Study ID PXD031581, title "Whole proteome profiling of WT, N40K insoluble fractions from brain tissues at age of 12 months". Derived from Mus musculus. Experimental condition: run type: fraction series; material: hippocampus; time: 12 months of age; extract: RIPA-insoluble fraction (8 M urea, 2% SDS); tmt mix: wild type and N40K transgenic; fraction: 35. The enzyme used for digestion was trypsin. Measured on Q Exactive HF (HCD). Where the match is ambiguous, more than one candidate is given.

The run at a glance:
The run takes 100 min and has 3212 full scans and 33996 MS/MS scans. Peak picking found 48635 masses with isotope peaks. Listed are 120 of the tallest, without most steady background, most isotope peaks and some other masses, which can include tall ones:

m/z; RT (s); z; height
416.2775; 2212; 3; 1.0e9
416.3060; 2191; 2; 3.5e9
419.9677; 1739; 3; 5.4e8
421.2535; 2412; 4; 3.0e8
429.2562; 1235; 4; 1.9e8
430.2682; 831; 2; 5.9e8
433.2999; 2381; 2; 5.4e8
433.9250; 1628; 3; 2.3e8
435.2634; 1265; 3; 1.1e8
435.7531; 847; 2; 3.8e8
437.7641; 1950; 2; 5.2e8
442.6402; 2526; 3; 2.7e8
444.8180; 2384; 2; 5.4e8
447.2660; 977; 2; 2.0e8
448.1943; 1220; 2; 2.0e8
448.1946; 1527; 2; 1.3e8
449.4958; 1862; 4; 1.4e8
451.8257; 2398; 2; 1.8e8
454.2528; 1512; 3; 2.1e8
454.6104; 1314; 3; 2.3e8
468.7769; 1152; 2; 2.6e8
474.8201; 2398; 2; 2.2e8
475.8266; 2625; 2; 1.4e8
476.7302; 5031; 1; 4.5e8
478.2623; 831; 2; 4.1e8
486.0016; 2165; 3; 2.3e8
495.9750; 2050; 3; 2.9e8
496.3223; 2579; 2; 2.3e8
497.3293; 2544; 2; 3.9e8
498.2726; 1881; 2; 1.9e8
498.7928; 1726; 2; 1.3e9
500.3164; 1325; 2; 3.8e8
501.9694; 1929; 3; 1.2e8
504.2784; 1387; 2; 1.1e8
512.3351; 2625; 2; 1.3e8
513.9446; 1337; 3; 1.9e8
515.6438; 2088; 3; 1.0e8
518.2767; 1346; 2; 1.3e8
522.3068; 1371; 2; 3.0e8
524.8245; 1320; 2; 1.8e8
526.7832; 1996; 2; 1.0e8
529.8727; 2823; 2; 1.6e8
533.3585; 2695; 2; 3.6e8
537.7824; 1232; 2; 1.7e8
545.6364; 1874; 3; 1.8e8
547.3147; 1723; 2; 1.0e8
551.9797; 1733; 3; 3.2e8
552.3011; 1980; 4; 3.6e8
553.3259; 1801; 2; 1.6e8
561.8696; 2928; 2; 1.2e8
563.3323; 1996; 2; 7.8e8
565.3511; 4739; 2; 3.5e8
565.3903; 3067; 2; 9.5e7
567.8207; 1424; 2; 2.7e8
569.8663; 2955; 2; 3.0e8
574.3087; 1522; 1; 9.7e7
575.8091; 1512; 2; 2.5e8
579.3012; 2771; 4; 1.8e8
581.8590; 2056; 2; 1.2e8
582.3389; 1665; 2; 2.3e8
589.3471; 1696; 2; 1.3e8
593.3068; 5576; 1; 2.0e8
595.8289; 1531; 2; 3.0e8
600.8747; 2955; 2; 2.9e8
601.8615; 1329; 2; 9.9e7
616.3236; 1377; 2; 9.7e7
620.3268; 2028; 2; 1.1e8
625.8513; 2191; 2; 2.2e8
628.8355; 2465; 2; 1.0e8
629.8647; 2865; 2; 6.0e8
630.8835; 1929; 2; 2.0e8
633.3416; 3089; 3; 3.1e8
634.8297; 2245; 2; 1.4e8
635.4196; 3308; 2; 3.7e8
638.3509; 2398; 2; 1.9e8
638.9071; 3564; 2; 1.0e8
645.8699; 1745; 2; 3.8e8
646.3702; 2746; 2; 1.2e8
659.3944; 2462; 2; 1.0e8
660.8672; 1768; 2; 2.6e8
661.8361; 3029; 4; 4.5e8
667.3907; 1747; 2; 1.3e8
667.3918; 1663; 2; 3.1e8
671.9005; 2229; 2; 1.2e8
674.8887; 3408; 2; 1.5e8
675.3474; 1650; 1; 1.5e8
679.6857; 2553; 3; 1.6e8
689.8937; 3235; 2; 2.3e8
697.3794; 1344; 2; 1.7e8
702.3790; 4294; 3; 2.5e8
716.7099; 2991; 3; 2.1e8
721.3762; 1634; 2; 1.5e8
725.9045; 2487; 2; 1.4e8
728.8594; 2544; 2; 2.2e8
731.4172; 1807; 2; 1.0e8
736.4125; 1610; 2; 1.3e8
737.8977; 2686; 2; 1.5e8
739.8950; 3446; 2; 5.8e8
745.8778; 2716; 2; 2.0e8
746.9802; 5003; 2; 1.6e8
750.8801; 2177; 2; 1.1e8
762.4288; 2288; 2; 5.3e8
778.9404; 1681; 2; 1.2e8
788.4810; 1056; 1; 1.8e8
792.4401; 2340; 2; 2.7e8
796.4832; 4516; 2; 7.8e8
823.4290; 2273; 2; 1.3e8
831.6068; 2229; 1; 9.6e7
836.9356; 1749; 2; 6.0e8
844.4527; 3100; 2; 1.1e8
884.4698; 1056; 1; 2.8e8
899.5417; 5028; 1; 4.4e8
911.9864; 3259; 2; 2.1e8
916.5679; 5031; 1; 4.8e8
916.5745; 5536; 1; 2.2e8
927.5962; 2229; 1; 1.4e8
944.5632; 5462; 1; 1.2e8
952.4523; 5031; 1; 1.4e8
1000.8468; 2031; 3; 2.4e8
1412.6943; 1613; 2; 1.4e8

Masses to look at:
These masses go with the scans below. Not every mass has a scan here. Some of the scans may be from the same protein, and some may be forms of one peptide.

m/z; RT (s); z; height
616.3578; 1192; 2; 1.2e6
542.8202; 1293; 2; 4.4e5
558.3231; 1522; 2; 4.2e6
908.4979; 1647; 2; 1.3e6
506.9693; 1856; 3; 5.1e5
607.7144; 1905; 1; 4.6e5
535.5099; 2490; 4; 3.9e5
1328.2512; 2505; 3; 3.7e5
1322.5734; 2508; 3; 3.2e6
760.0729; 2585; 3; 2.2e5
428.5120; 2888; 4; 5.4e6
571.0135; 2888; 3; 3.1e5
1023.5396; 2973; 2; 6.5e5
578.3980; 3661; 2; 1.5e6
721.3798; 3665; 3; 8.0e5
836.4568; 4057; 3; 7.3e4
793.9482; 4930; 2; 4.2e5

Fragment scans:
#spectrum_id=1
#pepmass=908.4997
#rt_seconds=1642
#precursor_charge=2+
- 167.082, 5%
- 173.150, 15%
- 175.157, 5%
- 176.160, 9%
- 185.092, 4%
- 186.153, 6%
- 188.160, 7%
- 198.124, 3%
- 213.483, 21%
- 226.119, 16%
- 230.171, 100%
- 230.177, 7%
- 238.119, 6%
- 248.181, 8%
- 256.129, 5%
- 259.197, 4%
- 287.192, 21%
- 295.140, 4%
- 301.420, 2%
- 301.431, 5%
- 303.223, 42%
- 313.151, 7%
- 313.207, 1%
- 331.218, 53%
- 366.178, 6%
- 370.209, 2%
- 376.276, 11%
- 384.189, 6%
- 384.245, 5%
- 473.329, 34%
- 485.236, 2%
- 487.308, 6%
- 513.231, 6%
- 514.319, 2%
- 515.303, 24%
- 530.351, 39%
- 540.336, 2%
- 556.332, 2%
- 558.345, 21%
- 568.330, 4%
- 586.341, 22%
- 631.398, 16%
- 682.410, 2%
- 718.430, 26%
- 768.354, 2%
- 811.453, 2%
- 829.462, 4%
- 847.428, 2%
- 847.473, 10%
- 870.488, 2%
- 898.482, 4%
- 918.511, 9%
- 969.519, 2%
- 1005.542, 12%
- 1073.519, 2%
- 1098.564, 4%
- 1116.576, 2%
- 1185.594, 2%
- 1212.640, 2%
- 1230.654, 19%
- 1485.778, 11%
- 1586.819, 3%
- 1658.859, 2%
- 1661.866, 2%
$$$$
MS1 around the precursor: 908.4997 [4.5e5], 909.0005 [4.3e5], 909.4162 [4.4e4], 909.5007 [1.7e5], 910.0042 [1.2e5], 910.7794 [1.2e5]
Explained peaks: 376.276 = y1, 473.329 = y2, 530.351 = y3, 631.398 = y4, 718.430 = y5, 847.473 = y6, 918.511 = y7, 1005.542 = y8, 1230.654 = y10, 1485.778 = y13, 331.218 = b1, 515.303 = b3, 586.341 = b4, 811.453 = b6, 898.482 = b7, 969.519 = b8, 1098.564 = b9, 1185.594 = b10, 829.462 = y6-H2O, 1116.576 = y9-NH3, 1212.640 = y10-H2O, 568.330 = b4-H2O, 303.223 = a1, 487.308 = a3, 558.345 = a4, 870.488 = a7, 167.082 = internal PS-H2O, 185.092 = internal PS, 198.124 = internal PQ-CO, 226.119 = internal PQ, 238.119 = internal PSA-H2O, 256.129 = internal PSA, 295.140 = internal PQS-H2O, 313.151 = internal PQS, 384.189 = internal SAPQ, 513.231 = internal PQSAE, 230.171 = whole tag
Possible peptides:
* [TMT6plex]-TPSAPQSAESTGPK[TMT6plex] | secure
Source protein: 480-kDa ankyrinG (Ank3, W6PPR4)

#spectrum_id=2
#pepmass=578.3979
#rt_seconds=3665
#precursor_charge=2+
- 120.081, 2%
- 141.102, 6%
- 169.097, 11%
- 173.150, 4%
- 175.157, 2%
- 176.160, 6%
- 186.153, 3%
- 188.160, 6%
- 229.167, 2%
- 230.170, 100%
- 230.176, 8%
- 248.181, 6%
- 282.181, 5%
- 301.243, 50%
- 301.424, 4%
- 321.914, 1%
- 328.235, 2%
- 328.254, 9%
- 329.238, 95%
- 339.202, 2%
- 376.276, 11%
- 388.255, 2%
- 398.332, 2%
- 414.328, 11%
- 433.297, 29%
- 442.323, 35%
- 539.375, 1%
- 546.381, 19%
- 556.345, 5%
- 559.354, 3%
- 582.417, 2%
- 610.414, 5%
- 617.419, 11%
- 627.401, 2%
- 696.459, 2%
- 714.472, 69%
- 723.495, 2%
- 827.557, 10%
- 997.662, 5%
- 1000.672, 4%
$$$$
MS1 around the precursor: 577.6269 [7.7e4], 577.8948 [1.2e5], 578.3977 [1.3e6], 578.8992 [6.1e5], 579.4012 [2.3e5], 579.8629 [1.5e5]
Explained peaks: 376.276 = y1, 433.297 = y2, 546.381 = y3, 617.419 = y4, 714.472 = y5, 827.557 = y6, 329.238 = b1, 442.323 = b2, 539.375 = b3, 610.414 = b4, 723.495 = b5, 301.243 = a1, 414.328 = a2, 582.417 = a4, 141.102 = internal PA-CO, 169.097 = internal PA, 282.181 = internal IPA, 339.202 = internal PALG, 230.170 = whole tag
Possible peptides:
* [TMT6plex]-VIPALGK[TMT6plex] | secure
Source protein: Nonsense-mediated mRNA decay factor SMG7 (Smg7, Q5RJH6)

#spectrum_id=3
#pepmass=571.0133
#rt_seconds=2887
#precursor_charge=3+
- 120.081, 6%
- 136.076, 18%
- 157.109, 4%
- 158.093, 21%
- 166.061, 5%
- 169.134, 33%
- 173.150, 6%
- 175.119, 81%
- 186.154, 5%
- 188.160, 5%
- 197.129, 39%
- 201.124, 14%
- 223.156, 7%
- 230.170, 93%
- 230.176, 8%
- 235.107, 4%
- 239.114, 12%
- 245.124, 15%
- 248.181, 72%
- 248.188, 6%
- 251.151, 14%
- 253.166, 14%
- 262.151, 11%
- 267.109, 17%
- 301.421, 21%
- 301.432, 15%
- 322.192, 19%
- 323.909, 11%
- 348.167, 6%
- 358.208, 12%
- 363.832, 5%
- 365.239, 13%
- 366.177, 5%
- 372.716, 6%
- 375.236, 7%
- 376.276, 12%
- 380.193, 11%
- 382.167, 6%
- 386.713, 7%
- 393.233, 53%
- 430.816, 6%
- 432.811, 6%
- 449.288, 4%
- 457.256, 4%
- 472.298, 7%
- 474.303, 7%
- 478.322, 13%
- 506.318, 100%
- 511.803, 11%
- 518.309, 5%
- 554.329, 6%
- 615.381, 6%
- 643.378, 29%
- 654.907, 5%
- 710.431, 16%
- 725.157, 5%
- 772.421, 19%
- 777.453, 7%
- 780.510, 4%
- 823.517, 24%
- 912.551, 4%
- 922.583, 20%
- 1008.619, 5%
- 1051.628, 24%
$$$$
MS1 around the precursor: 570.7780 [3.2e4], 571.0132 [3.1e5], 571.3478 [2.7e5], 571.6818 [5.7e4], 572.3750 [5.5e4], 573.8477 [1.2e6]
Explained peaks: 175.119 = y1, 262.151 = y2, 375.236 = y3, 474.303 = y4, 393.233 = b1, 506.318 = b2, 643.378 = b3, 322.192 = b3++, 772.421 = b4, 386.713 = b4++, 157.109 = y1-H2O, 158.093 = y1-NH3, 245.124 = y2-NH3, 358.208 = y3-NH3, 554.329 = y5-NH3, 710.431 = y6-NH3, 823.517 = y7-NH3, 922.583 = y8-NH3, 1051.628 = y9-NH3, 365.239 = a1, 478.322 = a2, 615.381 = a3, 169.134 = internal PV-CO, 197.129 = internal PV, 201.124 = internal IS, 223.156 = internal LH-CO, 239.114 = internal HE-CO, 251.151 = internal LH, 267.109 = internal HE, 348.167 = internal HEV-H2O, 366.177 = internal HEV, 380.193 = internal LHE, 136.076 = immonium Y, 230.170 = whole tag
Possible peptides:
* [TMT6plex]-YLHEVLRPVISR | secure
Source protein: RasGAP-activating-like protein 1 (Rasal1, Q9Z268)

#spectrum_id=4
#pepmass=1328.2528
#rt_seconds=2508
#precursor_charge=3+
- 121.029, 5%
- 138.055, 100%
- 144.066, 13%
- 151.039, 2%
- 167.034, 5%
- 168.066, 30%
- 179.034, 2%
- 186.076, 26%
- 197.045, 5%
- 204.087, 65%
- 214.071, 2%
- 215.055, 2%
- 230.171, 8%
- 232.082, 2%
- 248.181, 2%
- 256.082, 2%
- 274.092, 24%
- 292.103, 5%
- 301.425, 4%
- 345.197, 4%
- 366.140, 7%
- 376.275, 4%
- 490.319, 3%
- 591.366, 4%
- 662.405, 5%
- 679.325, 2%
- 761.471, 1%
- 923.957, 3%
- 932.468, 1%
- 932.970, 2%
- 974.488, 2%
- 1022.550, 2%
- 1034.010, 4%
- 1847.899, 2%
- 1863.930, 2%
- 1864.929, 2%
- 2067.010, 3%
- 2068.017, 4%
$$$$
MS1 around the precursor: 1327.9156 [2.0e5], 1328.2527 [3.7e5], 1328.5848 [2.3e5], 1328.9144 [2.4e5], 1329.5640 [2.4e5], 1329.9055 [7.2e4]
Explained peaks: 376.275 = y1, 490.319 = y2, 591.366 = y3, 662.405 = y4, 761.471 = y5, 1022.550 = y7, 345.197 = b1, 679.325 = b4, 138.055 = HexNAc fragment, 144.066 = HexNAc fragment, 168.066 = HexNAc-2H2O, 186.076 = HexNAc-H2O, 204.087 = HexNAc, 366.140 = HexHexNAc, 932.468 = Y0++, 1034.010 = Y1++, 1863.930 = Y0, 2067.010 = Y1, 230.171 = whole tag, 932.970 = Y0++ M+1, 1864.929 = Y0 M+1, 2068.017 = Y1 M+1
Possible peptides:
* [TMT6plex]-DYGNYTC[Carbamidomethyl]VATNK[TMT6plex], glycosylated (about 2118 Da of glycan, composition uncertain), taking the precursor as the M+1 isotope peak | probable
Source protein: Opioid binding protein/cell adhesion molecule-like (Opcml, G5E8G3)

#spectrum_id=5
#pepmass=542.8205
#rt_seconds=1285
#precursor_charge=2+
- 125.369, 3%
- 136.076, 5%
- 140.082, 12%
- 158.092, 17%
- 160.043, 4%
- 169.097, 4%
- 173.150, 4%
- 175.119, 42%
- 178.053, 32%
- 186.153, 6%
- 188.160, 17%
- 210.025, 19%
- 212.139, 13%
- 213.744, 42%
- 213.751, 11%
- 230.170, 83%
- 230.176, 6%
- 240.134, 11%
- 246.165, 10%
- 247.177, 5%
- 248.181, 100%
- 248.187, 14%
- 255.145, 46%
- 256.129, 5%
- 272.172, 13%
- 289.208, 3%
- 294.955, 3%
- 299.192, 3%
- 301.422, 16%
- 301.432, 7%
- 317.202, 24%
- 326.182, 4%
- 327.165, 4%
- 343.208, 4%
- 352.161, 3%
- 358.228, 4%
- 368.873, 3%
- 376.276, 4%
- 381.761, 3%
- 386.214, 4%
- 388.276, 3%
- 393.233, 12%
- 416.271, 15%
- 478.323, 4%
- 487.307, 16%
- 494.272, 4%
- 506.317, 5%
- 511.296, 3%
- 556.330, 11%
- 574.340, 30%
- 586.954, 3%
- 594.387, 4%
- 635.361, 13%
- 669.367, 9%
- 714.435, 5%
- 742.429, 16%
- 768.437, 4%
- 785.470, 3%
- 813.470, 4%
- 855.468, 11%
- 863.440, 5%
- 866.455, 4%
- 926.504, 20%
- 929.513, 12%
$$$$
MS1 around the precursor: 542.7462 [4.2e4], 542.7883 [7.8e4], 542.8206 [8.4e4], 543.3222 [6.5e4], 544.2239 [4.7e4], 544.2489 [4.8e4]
Explained peaks: 175.119 = y1, 272.172 = y2, 343.208 = y3, 511.296 = y5, 669.367 = y7, 768.437 = y8, 317.202 = b1, 416.271 = b2, 487.307 = b3, 574.340 = b4, 742.429 = b6, 813.470 = b7, 158.092 = y1-NH3, 255.145 = y2-NH3, 326.182 = y3-NH3, 494.272 = y5-NH3, 556.330 = b4-H2O, 289.208 = a1, 388.276 = a2, 714.435 = a6, 785.470 = a7, 240.134 = internal PAA, 256.129 = internal ASP, 327.165 = internal ASPA, 230.170 = whole tag
Possible peptides:
* [TMT6plex]-SVASPAAPR | secure
Source protein: Small ribosomal subunit protein mS35 (Mrps35, Q8BJZ4)

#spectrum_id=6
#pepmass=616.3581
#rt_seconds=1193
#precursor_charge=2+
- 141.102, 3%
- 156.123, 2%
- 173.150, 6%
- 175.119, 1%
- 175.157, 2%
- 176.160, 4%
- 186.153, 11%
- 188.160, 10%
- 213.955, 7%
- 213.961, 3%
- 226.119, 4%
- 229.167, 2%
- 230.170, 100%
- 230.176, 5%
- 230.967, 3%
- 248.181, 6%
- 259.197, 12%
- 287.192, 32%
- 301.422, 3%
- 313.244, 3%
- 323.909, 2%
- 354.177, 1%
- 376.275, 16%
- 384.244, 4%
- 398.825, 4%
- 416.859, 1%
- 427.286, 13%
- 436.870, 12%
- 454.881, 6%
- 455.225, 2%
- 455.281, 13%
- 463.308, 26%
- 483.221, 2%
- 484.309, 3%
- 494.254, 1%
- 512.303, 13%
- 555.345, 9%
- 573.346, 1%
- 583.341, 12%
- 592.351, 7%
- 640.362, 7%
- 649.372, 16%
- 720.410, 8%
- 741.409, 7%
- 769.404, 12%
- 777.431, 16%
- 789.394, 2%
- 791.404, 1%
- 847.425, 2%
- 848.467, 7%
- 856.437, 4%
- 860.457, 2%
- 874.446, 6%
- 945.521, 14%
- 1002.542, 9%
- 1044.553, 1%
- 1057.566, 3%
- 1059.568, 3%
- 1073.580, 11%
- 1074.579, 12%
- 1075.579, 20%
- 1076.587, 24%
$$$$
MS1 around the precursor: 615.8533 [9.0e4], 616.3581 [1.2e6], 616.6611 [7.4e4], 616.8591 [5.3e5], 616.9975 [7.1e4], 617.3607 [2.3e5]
Explained peaks: 376.275 = y1, 720.410 = y4, 848.467 = y5, 945.521 = y6, 287.192 = b1, 384.244 = b2, 512.303 = b3, 856.437 = b6, 259.197 = a1, 484.309 = a3, 230.170 = whole tag
Possible peptides:
* [TMT6plex]-GPQESQK[TMT6plex] | uncertain
* [TMT6plex]-GPQEQSK[TMT6plex] | outside chance
These differ by one swap of neighbours.
Source protein: F-box only protein 40 (Fbxo40, P62932), if the peptide is right

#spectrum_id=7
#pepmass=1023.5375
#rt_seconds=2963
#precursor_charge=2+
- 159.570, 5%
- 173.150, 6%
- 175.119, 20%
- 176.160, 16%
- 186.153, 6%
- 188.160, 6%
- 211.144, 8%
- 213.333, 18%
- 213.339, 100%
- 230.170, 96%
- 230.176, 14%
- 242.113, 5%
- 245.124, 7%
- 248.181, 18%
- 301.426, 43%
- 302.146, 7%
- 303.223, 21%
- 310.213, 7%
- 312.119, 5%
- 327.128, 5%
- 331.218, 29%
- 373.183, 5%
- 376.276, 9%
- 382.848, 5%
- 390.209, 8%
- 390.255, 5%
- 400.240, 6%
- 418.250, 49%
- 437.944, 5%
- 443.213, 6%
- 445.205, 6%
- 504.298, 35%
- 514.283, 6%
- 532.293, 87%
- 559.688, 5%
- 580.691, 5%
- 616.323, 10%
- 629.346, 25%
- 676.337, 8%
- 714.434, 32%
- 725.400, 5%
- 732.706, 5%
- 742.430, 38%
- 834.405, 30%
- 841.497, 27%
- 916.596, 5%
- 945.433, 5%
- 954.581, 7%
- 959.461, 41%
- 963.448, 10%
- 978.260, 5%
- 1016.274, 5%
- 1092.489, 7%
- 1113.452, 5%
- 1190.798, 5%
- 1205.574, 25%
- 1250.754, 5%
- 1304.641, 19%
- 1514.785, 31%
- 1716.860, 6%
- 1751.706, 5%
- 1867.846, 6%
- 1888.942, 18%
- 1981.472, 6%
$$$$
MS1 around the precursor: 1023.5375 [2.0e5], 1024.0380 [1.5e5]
Explained peaks: 175.119 = y1, 390.209 = y4, 676.337 = y7, 834.405 = y9, 963.448 = y10, 1092.489 = y11, 1205.574 = y12, 1304.641 = y13, 1514.785 = y15, 331.218 = b1, 418.250 = b2, 532.293 = b3, 629.346 = b4, 742.430 = b5, 841.497 = b6, 954.581 = b7, 245.124 = y2-NH3, 302.146 = y3-NH3, 373.183 = y4-NH3, 945.433 = y10-H2O, 400.240 = b2-H2O, 514.283 = b3-H2O, 725.400 = b5-NH3, 303.223 = a1, 390.255 = a2, 504.298 = a3, 714.434 = a5, 211.144 = internal PL, 310.213 = internal PLV, 443.213 = internal LEEA, 230.170 = whole tag
Possible peptides:
* [TMT6plex]-TSNPLVLEEASASQAGSR | secure
Source protein: ATP-binding cassette sub-family F member 3 (Abcf3, Q8K268)

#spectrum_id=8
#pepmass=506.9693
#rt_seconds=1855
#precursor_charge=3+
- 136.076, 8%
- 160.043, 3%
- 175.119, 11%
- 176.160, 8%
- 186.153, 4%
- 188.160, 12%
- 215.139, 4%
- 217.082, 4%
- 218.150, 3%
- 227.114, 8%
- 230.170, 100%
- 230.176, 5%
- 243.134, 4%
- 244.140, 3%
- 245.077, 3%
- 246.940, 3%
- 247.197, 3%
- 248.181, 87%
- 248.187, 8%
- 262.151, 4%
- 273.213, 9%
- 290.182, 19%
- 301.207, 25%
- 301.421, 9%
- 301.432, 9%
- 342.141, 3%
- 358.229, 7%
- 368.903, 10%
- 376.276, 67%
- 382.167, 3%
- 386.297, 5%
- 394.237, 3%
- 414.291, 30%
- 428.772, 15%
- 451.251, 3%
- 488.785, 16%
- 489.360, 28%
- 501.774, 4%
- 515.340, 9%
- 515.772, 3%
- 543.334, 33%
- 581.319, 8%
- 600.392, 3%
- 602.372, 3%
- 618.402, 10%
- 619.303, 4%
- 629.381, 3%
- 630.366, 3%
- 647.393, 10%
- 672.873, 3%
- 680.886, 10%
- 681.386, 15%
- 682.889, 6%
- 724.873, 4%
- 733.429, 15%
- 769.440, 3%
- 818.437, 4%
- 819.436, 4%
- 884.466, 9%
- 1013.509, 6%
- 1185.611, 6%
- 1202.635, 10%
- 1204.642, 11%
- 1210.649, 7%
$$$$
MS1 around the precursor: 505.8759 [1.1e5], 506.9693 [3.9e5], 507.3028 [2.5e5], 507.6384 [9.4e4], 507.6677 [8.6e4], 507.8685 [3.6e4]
Explained peaks: 376.276 = y1, 489.360 = y2, 618.402 = y3, 733.429 = y4, 488.785 = y6++, 301.207 = b1, 414.291 = b2, 543.334 = b3, 630.366 = b4, 451.251 = b6++, 515.772 = b7++, 600.392 = y3-H2O, 769.440 = b5-NH3, 884.466 = b6-NH3, 1013.509 = b7-NH3, 273.213 = a1, 386.297 = a2, 515.340 = a3, 602.372 = a4, 230.170 = whole tag
Possible peptides:
* [TMT6plex]-ALESRDELK[TMT6plex] | secure
Source protein: Nonsense-mediated mRNA decay factor SMG7 (Smg7, Q5RJH6)

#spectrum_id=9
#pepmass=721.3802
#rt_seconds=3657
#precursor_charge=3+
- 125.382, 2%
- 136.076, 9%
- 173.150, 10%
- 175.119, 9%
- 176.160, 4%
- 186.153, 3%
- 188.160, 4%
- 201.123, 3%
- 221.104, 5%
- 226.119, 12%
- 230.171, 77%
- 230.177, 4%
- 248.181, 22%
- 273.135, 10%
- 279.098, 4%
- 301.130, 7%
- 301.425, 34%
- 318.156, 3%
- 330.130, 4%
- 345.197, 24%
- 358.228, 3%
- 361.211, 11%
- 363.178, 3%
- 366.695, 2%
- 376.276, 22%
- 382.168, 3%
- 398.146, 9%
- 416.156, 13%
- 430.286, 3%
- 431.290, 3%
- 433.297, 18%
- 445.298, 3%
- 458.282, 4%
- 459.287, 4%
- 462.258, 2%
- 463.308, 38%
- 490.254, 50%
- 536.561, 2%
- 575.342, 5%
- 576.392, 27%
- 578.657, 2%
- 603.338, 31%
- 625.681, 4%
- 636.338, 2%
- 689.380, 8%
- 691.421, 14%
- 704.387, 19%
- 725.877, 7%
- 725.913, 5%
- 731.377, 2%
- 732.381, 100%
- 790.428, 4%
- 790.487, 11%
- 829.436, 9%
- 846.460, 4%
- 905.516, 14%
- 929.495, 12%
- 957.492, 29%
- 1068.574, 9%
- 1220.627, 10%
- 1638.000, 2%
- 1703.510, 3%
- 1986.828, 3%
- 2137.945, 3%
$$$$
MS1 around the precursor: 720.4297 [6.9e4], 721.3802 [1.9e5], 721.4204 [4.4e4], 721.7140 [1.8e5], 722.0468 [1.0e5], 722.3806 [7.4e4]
Explained peaks: 376.276 = y1, 463.308 = y2, 576.392 = y3, 691.421 = y4, 790.487 = y5, 905.516 = y6, 1068.574 = y7, 361.211 = b1, 490.254 = b2, 603.338 = b3, 732.381 = b4, 829.436 = b5, 957.492 = b6, 445.298 = y2-H2O, 462.258 = a2, 575.342 = a3, 704.387 = a4, 929.495 = a6, 201.123 = internal IS, 226.119 = internal PQ, 273.135 = internal HY-CO, 279.098 = internal YD, 301.130 = internal HY, 330.130 = internal DVD, 363.178 = internal PQH, 416.156 = internal HYD, 136.076 = immonium Y, 230.171 = whole tag
Possible peptides:
* [TMT6plex]-MELEPQHYDVDISK[TMT6plex] | secure
Source protein: Pleckstrin homology domain-containing family A member 6 (Plekha6, Q7TQG1)

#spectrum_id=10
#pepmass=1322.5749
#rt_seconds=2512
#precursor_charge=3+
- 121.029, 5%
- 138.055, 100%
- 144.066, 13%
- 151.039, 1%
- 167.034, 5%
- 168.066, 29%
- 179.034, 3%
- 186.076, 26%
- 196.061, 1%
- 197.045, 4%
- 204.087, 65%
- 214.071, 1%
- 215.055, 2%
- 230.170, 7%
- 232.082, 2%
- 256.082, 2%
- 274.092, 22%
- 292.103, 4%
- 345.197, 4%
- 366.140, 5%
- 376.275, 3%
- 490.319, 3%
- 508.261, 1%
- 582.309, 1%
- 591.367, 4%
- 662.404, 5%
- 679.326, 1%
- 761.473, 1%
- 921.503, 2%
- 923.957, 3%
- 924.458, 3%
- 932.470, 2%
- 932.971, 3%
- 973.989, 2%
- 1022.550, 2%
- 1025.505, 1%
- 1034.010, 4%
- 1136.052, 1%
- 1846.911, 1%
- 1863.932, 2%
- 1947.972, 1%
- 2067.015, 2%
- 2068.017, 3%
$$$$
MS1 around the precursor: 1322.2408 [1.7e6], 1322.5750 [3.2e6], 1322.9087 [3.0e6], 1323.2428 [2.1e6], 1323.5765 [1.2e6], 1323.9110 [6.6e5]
Explained peaks: 376.275 = y1, 490.319 = y2, 591.367 = y3, 662.404 = y4, 761.473 = y5, 921.503 = y6, 1022.550 = y7, 345.197 = b1, 508.261 = b2, 679.326 = b4, 138.055 = HexNAc fragment, 144.066 = HexNAc fragment, 168.066 = HexNAc-2H2O, 186.076 = HexNAc-H2O, 204.087 = HexNAc, 366.140 = HexHexNAc, 932.470 = Y0++, 1034.010 = Y1++, 1863.932 = Y0, 2067.015 = Y1, 230.170 = whole tag, 932.971 = Y0++ M+1, 2068.017 = Y1 M+1
Possible peptides:
* [TMT6plex]-DYGNYTC[Carbamidomethyl]VATNK[TMT6plex] carrying about 2102 Da of N-glycan of unsettled composition | probable
Source protein: Opioid binding protein/cell adhesion molecule-like (Opcml, G5E8G3)

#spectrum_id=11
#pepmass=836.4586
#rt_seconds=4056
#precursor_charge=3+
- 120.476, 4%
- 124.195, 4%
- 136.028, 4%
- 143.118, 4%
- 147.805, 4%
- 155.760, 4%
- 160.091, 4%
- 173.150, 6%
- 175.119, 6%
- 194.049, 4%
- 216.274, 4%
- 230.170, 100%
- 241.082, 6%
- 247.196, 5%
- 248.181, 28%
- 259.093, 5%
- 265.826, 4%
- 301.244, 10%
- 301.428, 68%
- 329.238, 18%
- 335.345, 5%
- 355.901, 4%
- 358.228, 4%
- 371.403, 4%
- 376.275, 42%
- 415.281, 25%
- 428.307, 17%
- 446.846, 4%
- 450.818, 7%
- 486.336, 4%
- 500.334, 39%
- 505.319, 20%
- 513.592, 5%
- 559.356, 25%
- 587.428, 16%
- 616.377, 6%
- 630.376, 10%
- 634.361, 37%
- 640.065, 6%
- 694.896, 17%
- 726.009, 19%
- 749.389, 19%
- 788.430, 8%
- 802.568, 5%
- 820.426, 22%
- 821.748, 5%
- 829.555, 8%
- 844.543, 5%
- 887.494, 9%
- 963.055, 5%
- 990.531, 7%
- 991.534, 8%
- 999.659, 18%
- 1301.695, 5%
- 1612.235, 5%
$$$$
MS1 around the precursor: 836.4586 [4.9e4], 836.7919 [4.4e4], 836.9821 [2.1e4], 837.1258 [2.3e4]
Explained peaks: 376.275 = y1, 505.319 = y2, 634.361 = y3, 749.389 = y4, 820.426 = y5, 990.531 = y7, 587.428 = b1, 829.555 = b3, 415.281 = b3++, 999.659 = b5, 500.334 = b5++, 630.376 = b7++, 694.896 = b8++, 230.170 = whole tag, 991.534 = y7 M+1
Possible peptides:
* [TMT6plex]-K[TMT6plex]LEVAMEEEGLADEEK[TMT6plex] | secure
Source protein: Serine/threonine-protein kinase 38-like (Stk38l, Q7TSE6)

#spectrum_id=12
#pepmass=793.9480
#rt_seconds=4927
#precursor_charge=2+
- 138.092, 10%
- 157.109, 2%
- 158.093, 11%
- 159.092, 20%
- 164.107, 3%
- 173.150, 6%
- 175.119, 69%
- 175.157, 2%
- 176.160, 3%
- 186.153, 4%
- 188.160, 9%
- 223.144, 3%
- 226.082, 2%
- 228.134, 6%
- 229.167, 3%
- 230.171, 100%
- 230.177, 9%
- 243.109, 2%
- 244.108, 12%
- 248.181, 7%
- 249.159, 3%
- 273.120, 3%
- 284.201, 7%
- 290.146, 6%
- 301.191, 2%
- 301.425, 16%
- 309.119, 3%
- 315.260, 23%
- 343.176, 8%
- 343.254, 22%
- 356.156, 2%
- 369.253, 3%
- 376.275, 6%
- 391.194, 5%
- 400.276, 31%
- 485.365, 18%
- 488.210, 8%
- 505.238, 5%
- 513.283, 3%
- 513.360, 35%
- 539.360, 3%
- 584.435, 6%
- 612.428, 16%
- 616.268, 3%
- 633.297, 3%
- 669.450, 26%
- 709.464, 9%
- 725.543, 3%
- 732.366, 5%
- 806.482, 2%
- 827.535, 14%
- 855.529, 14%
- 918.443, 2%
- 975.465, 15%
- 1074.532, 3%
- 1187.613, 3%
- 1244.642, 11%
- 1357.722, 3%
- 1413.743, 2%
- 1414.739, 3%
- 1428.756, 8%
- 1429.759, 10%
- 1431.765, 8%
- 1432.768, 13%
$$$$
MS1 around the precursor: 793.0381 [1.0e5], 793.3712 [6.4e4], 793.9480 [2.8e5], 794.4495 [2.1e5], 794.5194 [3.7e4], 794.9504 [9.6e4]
Explained peaks: 175.119 = y1, 290.146 = y2, 391.194 = y3, 505.238 = y4, 633.297 = y5, 732.366 = y6, 918.443 = y7, 975.465 = y8, 1074.532 = y9, 1187.613 = y10, 1244.642 = y11, 343.254 = b1, 400.276 = b2, 513.360 = b3, 612.428 = b4, 669.450 = b5, 855.529 = b6, 157.109 = y1-H2O, 158.093 = y1-NH3, 273.120 = y2-NH3, 488.210 = y4-NH3, 616.268 = y5-NH3, 315.260 = a1, 485.365 = a3, 584.435 = a4, 827.535 = a6, 228.134 = internal VQ, 243.109 = internal QN, 244.108 = internal GW, 343.176 = internal VGW, 159.092 = immonium W, 230.171 = whole tag
Possible peptides:
* [TMT6plex]-LGLVGWVQNTDR | secure
Source protein: Acylphosphatase-1 (Acyp1, P56376)

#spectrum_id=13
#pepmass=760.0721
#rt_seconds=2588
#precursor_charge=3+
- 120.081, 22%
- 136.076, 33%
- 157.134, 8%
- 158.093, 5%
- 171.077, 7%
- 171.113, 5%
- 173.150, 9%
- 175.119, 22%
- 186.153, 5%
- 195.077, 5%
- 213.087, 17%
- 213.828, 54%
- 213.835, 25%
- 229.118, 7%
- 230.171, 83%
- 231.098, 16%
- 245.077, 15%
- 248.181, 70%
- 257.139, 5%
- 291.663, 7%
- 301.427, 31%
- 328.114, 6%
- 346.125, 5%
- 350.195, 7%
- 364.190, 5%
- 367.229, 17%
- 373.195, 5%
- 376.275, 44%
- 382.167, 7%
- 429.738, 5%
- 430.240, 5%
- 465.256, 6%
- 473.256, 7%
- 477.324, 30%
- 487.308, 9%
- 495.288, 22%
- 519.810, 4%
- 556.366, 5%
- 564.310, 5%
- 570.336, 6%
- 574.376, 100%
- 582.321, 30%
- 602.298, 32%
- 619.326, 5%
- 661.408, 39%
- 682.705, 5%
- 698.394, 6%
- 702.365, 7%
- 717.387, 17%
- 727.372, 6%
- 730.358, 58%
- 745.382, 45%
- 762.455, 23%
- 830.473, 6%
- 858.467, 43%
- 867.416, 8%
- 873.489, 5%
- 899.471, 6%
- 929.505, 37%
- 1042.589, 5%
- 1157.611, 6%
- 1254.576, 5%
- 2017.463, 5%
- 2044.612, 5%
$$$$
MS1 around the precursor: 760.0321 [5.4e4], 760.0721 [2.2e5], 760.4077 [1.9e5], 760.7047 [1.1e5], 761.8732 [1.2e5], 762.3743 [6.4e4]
Explained peaks: 376.275 = y1, 477.324 = y2, 574.376 = y3, 661.408 = y4, 762.455 = y5, 367.229 = b1, 495.288 = b2, 582.321 = b3, 291.663 = b3++, 745.382 = b4, 373.195 = b4++, 858.467 = b5, 429.738 = b5++, 929.505 = b6, 465.256 = b6++, 1042.589 = b7, 1157.611 = b8, 556.366 = y3-H2O, 873.489 = y6-H2O, 702.365 = y11-NH3++, 564.310 = b3-H2O, 727.372 = b4-H2O, 364.190 = b4-H2O++, 717.387 = a4, 830.473 = a5, 213.087 = internal ET-H2O, 229.118 = internal LD, 231.098 = internal ET, 245.077 = internal DE, 328.114 = internal DET-H2O, 346.125 = internal DET, 136.076 = immonium Y, 230.171 = whole tag, 430.240 = b5++ M+1
Possible peptides:
* [TMT6plex]-HQSYLALDETETSPTK[TMT6plex] | secure
Source protein: 480-kDa ankyrinG (Ank3, W6PPR4)

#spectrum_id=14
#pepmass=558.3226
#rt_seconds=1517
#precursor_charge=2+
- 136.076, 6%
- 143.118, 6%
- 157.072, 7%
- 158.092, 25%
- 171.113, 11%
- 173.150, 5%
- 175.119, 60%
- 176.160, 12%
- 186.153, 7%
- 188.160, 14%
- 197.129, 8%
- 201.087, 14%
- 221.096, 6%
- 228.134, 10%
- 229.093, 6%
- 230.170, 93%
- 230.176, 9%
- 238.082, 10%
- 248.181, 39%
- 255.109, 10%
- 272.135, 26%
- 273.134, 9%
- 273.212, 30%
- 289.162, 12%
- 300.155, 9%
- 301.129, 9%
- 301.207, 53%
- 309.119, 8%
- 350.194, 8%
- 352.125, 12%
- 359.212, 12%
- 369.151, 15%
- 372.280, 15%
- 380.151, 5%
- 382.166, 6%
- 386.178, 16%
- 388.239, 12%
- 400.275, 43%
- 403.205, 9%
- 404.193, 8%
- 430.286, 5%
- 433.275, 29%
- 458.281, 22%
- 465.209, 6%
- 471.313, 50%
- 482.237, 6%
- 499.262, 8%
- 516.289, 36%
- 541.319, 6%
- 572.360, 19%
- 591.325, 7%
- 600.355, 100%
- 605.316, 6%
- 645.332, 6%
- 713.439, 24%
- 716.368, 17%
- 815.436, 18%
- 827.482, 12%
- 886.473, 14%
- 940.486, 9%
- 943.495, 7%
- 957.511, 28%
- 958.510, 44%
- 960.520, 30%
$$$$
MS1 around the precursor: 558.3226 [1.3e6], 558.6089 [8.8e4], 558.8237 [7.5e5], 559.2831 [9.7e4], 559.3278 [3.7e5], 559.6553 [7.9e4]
Explained peaks: 175.119 = y1, 289.162 = y2, 403.205 = y3, 516.289 = y4, 645.332 = y5, 716.368 = y6, 815.436 = y7, 301.207 = b1, 400.275 = b2, 471.313 = b3, 600.355 = b4, 713.439 = b5, 827.482 = b6, 158.092 = y1-NH3, 272.135 = y2-NH3, 386.178 = y3-NH3, 499.262 = y4-NH3, 273.212 = a1, 372.280 = a2, 572.360 = a4, 143.118 = internal VA-CO, 171.113 = internal VA, 201.087 = internal AE, 228.134 = internal LN, 229.093 = internal NN, 300.155 = internal VAE, 230.170 = whole tag
Possible peptides:
* [TMT6plex]-AVAELNNR | secure
Source protein: Splicing factor U2AF 26 kDa subunit (U2af1l4, Q8BGJ9)

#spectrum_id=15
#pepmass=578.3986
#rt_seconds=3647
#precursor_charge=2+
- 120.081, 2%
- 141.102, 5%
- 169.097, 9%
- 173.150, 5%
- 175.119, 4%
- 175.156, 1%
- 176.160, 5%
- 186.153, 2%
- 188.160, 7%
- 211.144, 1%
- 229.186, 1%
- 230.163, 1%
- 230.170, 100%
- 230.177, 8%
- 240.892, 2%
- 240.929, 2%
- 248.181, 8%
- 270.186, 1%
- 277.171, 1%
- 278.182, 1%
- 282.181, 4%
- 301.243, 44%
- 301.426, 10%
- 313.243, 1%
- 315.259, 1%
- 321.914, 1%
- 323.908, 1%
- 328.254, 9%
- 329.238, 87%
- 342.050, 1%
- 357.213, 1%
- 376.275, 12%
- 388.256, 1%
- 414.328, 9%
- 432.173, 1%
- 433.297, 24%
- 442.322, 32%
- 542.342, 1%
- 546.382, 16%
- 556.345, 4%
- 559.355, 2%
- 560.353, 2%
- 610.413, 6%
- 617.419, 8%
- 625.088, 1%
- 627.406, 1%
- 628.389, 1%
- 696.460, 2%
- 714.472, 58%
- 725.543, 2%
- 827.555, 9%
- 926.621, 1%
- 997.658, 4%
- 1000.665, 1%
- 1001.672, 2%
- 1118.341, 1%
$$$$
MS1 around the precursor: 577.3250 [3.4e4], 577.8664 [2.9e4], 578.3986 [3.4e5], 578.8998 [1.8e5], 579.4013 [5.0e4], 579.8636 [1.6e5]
Same precursor as scan 2 and at about the same time. The peaks in common include that scan's b2, b4, y1, y2, y3, y4, y5 and y6.
Explained peaks: 376.275 = y1, 433.297 = y2, 546.382 = y3, 617.419 = y4, 714.472 = y5, 827.555 = y6, 329.238 = b1, 442.322 = b2, 610.413 = b4, 301.243 = a1, 414.328 = a2, 141.102 = internal PA-CO, 169.097 = internal PA, 211.144 = internal IP, 282.181 = internal IPA, 230.170 = whole tag
Possible peptides:
* [TMT6plex]-VIPALGK[TMT6plex] | secure
Source protein: Nonsense-mediated mRNA decay factor SMG7 (Smg7, Q5RJH6)

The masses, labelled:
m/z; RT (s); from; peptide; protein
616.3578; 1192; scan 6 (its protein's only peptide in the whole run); [TMT6plex]-GPQESQK[TMT6plex] (uncertain); Fbxo40, if the peptide is right (rests on one peptide)
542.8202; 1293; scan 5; [TMT6plex]-SVASPAAPR; Mrps35
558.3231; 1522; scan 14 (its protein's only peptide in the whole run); [TMT6plex]-AVAELNNR; U2af1l4 (rests on one peptide)
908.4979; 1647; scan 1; [TMT6plex]-TPSAPQSAESTGPK[TMT6plex]; Ank3
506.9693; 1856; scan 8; [TMT6plex]-ALESRDELK[TMT6plex]; Smg7
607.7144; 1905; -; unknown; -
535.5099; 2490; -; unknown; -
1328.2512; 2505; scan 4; [TMT6plex]-DYGNYTC[Carbamidomethyl]VATNK[TMT6plex], glycosylated (about 2118 Da of glycan, composition uncertain), taking the precursor as the M+1 isotope peak; Opcml
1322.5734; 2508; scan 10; [TMT6plex]-DYGNYTC[Carbamidomethyl]VATNK[TMT6plex] plus an N-glycan near 2102 Da; its composition is open; Opcml
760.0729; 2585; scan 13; [TMT6plex]-HQSYLALDETETSPTK[TMT6plex]; Ank3
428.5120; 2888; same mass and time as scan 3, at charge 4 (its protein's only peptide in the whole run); [TMT6plex]-YLHEVLRPVISR; Rasal1 (rests on one peptide)
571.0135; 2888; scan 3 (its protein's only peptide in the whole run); [TMT6plex]-YLHEVLRPVISR; Rasal1 (rests on one peptide)
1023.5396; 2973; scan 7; [TMT6plex]-TSNPLVLEEASASQAGSR; Abcf3
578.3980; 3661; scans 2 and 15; [TMT6plex]-VIPALGK[TMT6plex]; Smg7
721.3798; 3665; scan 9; [TMT6plex]-MELEPQHYDVDISK[TMT6plex]; Plekha6
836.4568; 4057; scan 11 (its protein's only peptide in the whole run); [TMT6plex]-K[TMT6plex]LEVAMEEEGLADEEK[TMT6plex]; Stk38l (rests on one peptide)
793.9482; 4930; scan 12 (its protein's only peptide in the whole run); [TMT6plex]-LGLVGWVQNTDR; Acyp1 (rests on one peptide)

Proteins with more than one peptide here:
- Scans 1 and 13: 2 peptides of 480-kDa ankyrinG (Ank3, W6PPR4). These scans cover residues 2127-2140 and 3018-3033 of its 4332 residues.
- Scans 2, 8 and 15: 2 peptides of Nonsense-mediated mRNA decay factor SMG7 (Smg7, Q5RJH6). These scans cover residues 233-241 and 725-731 of its 1138 residues.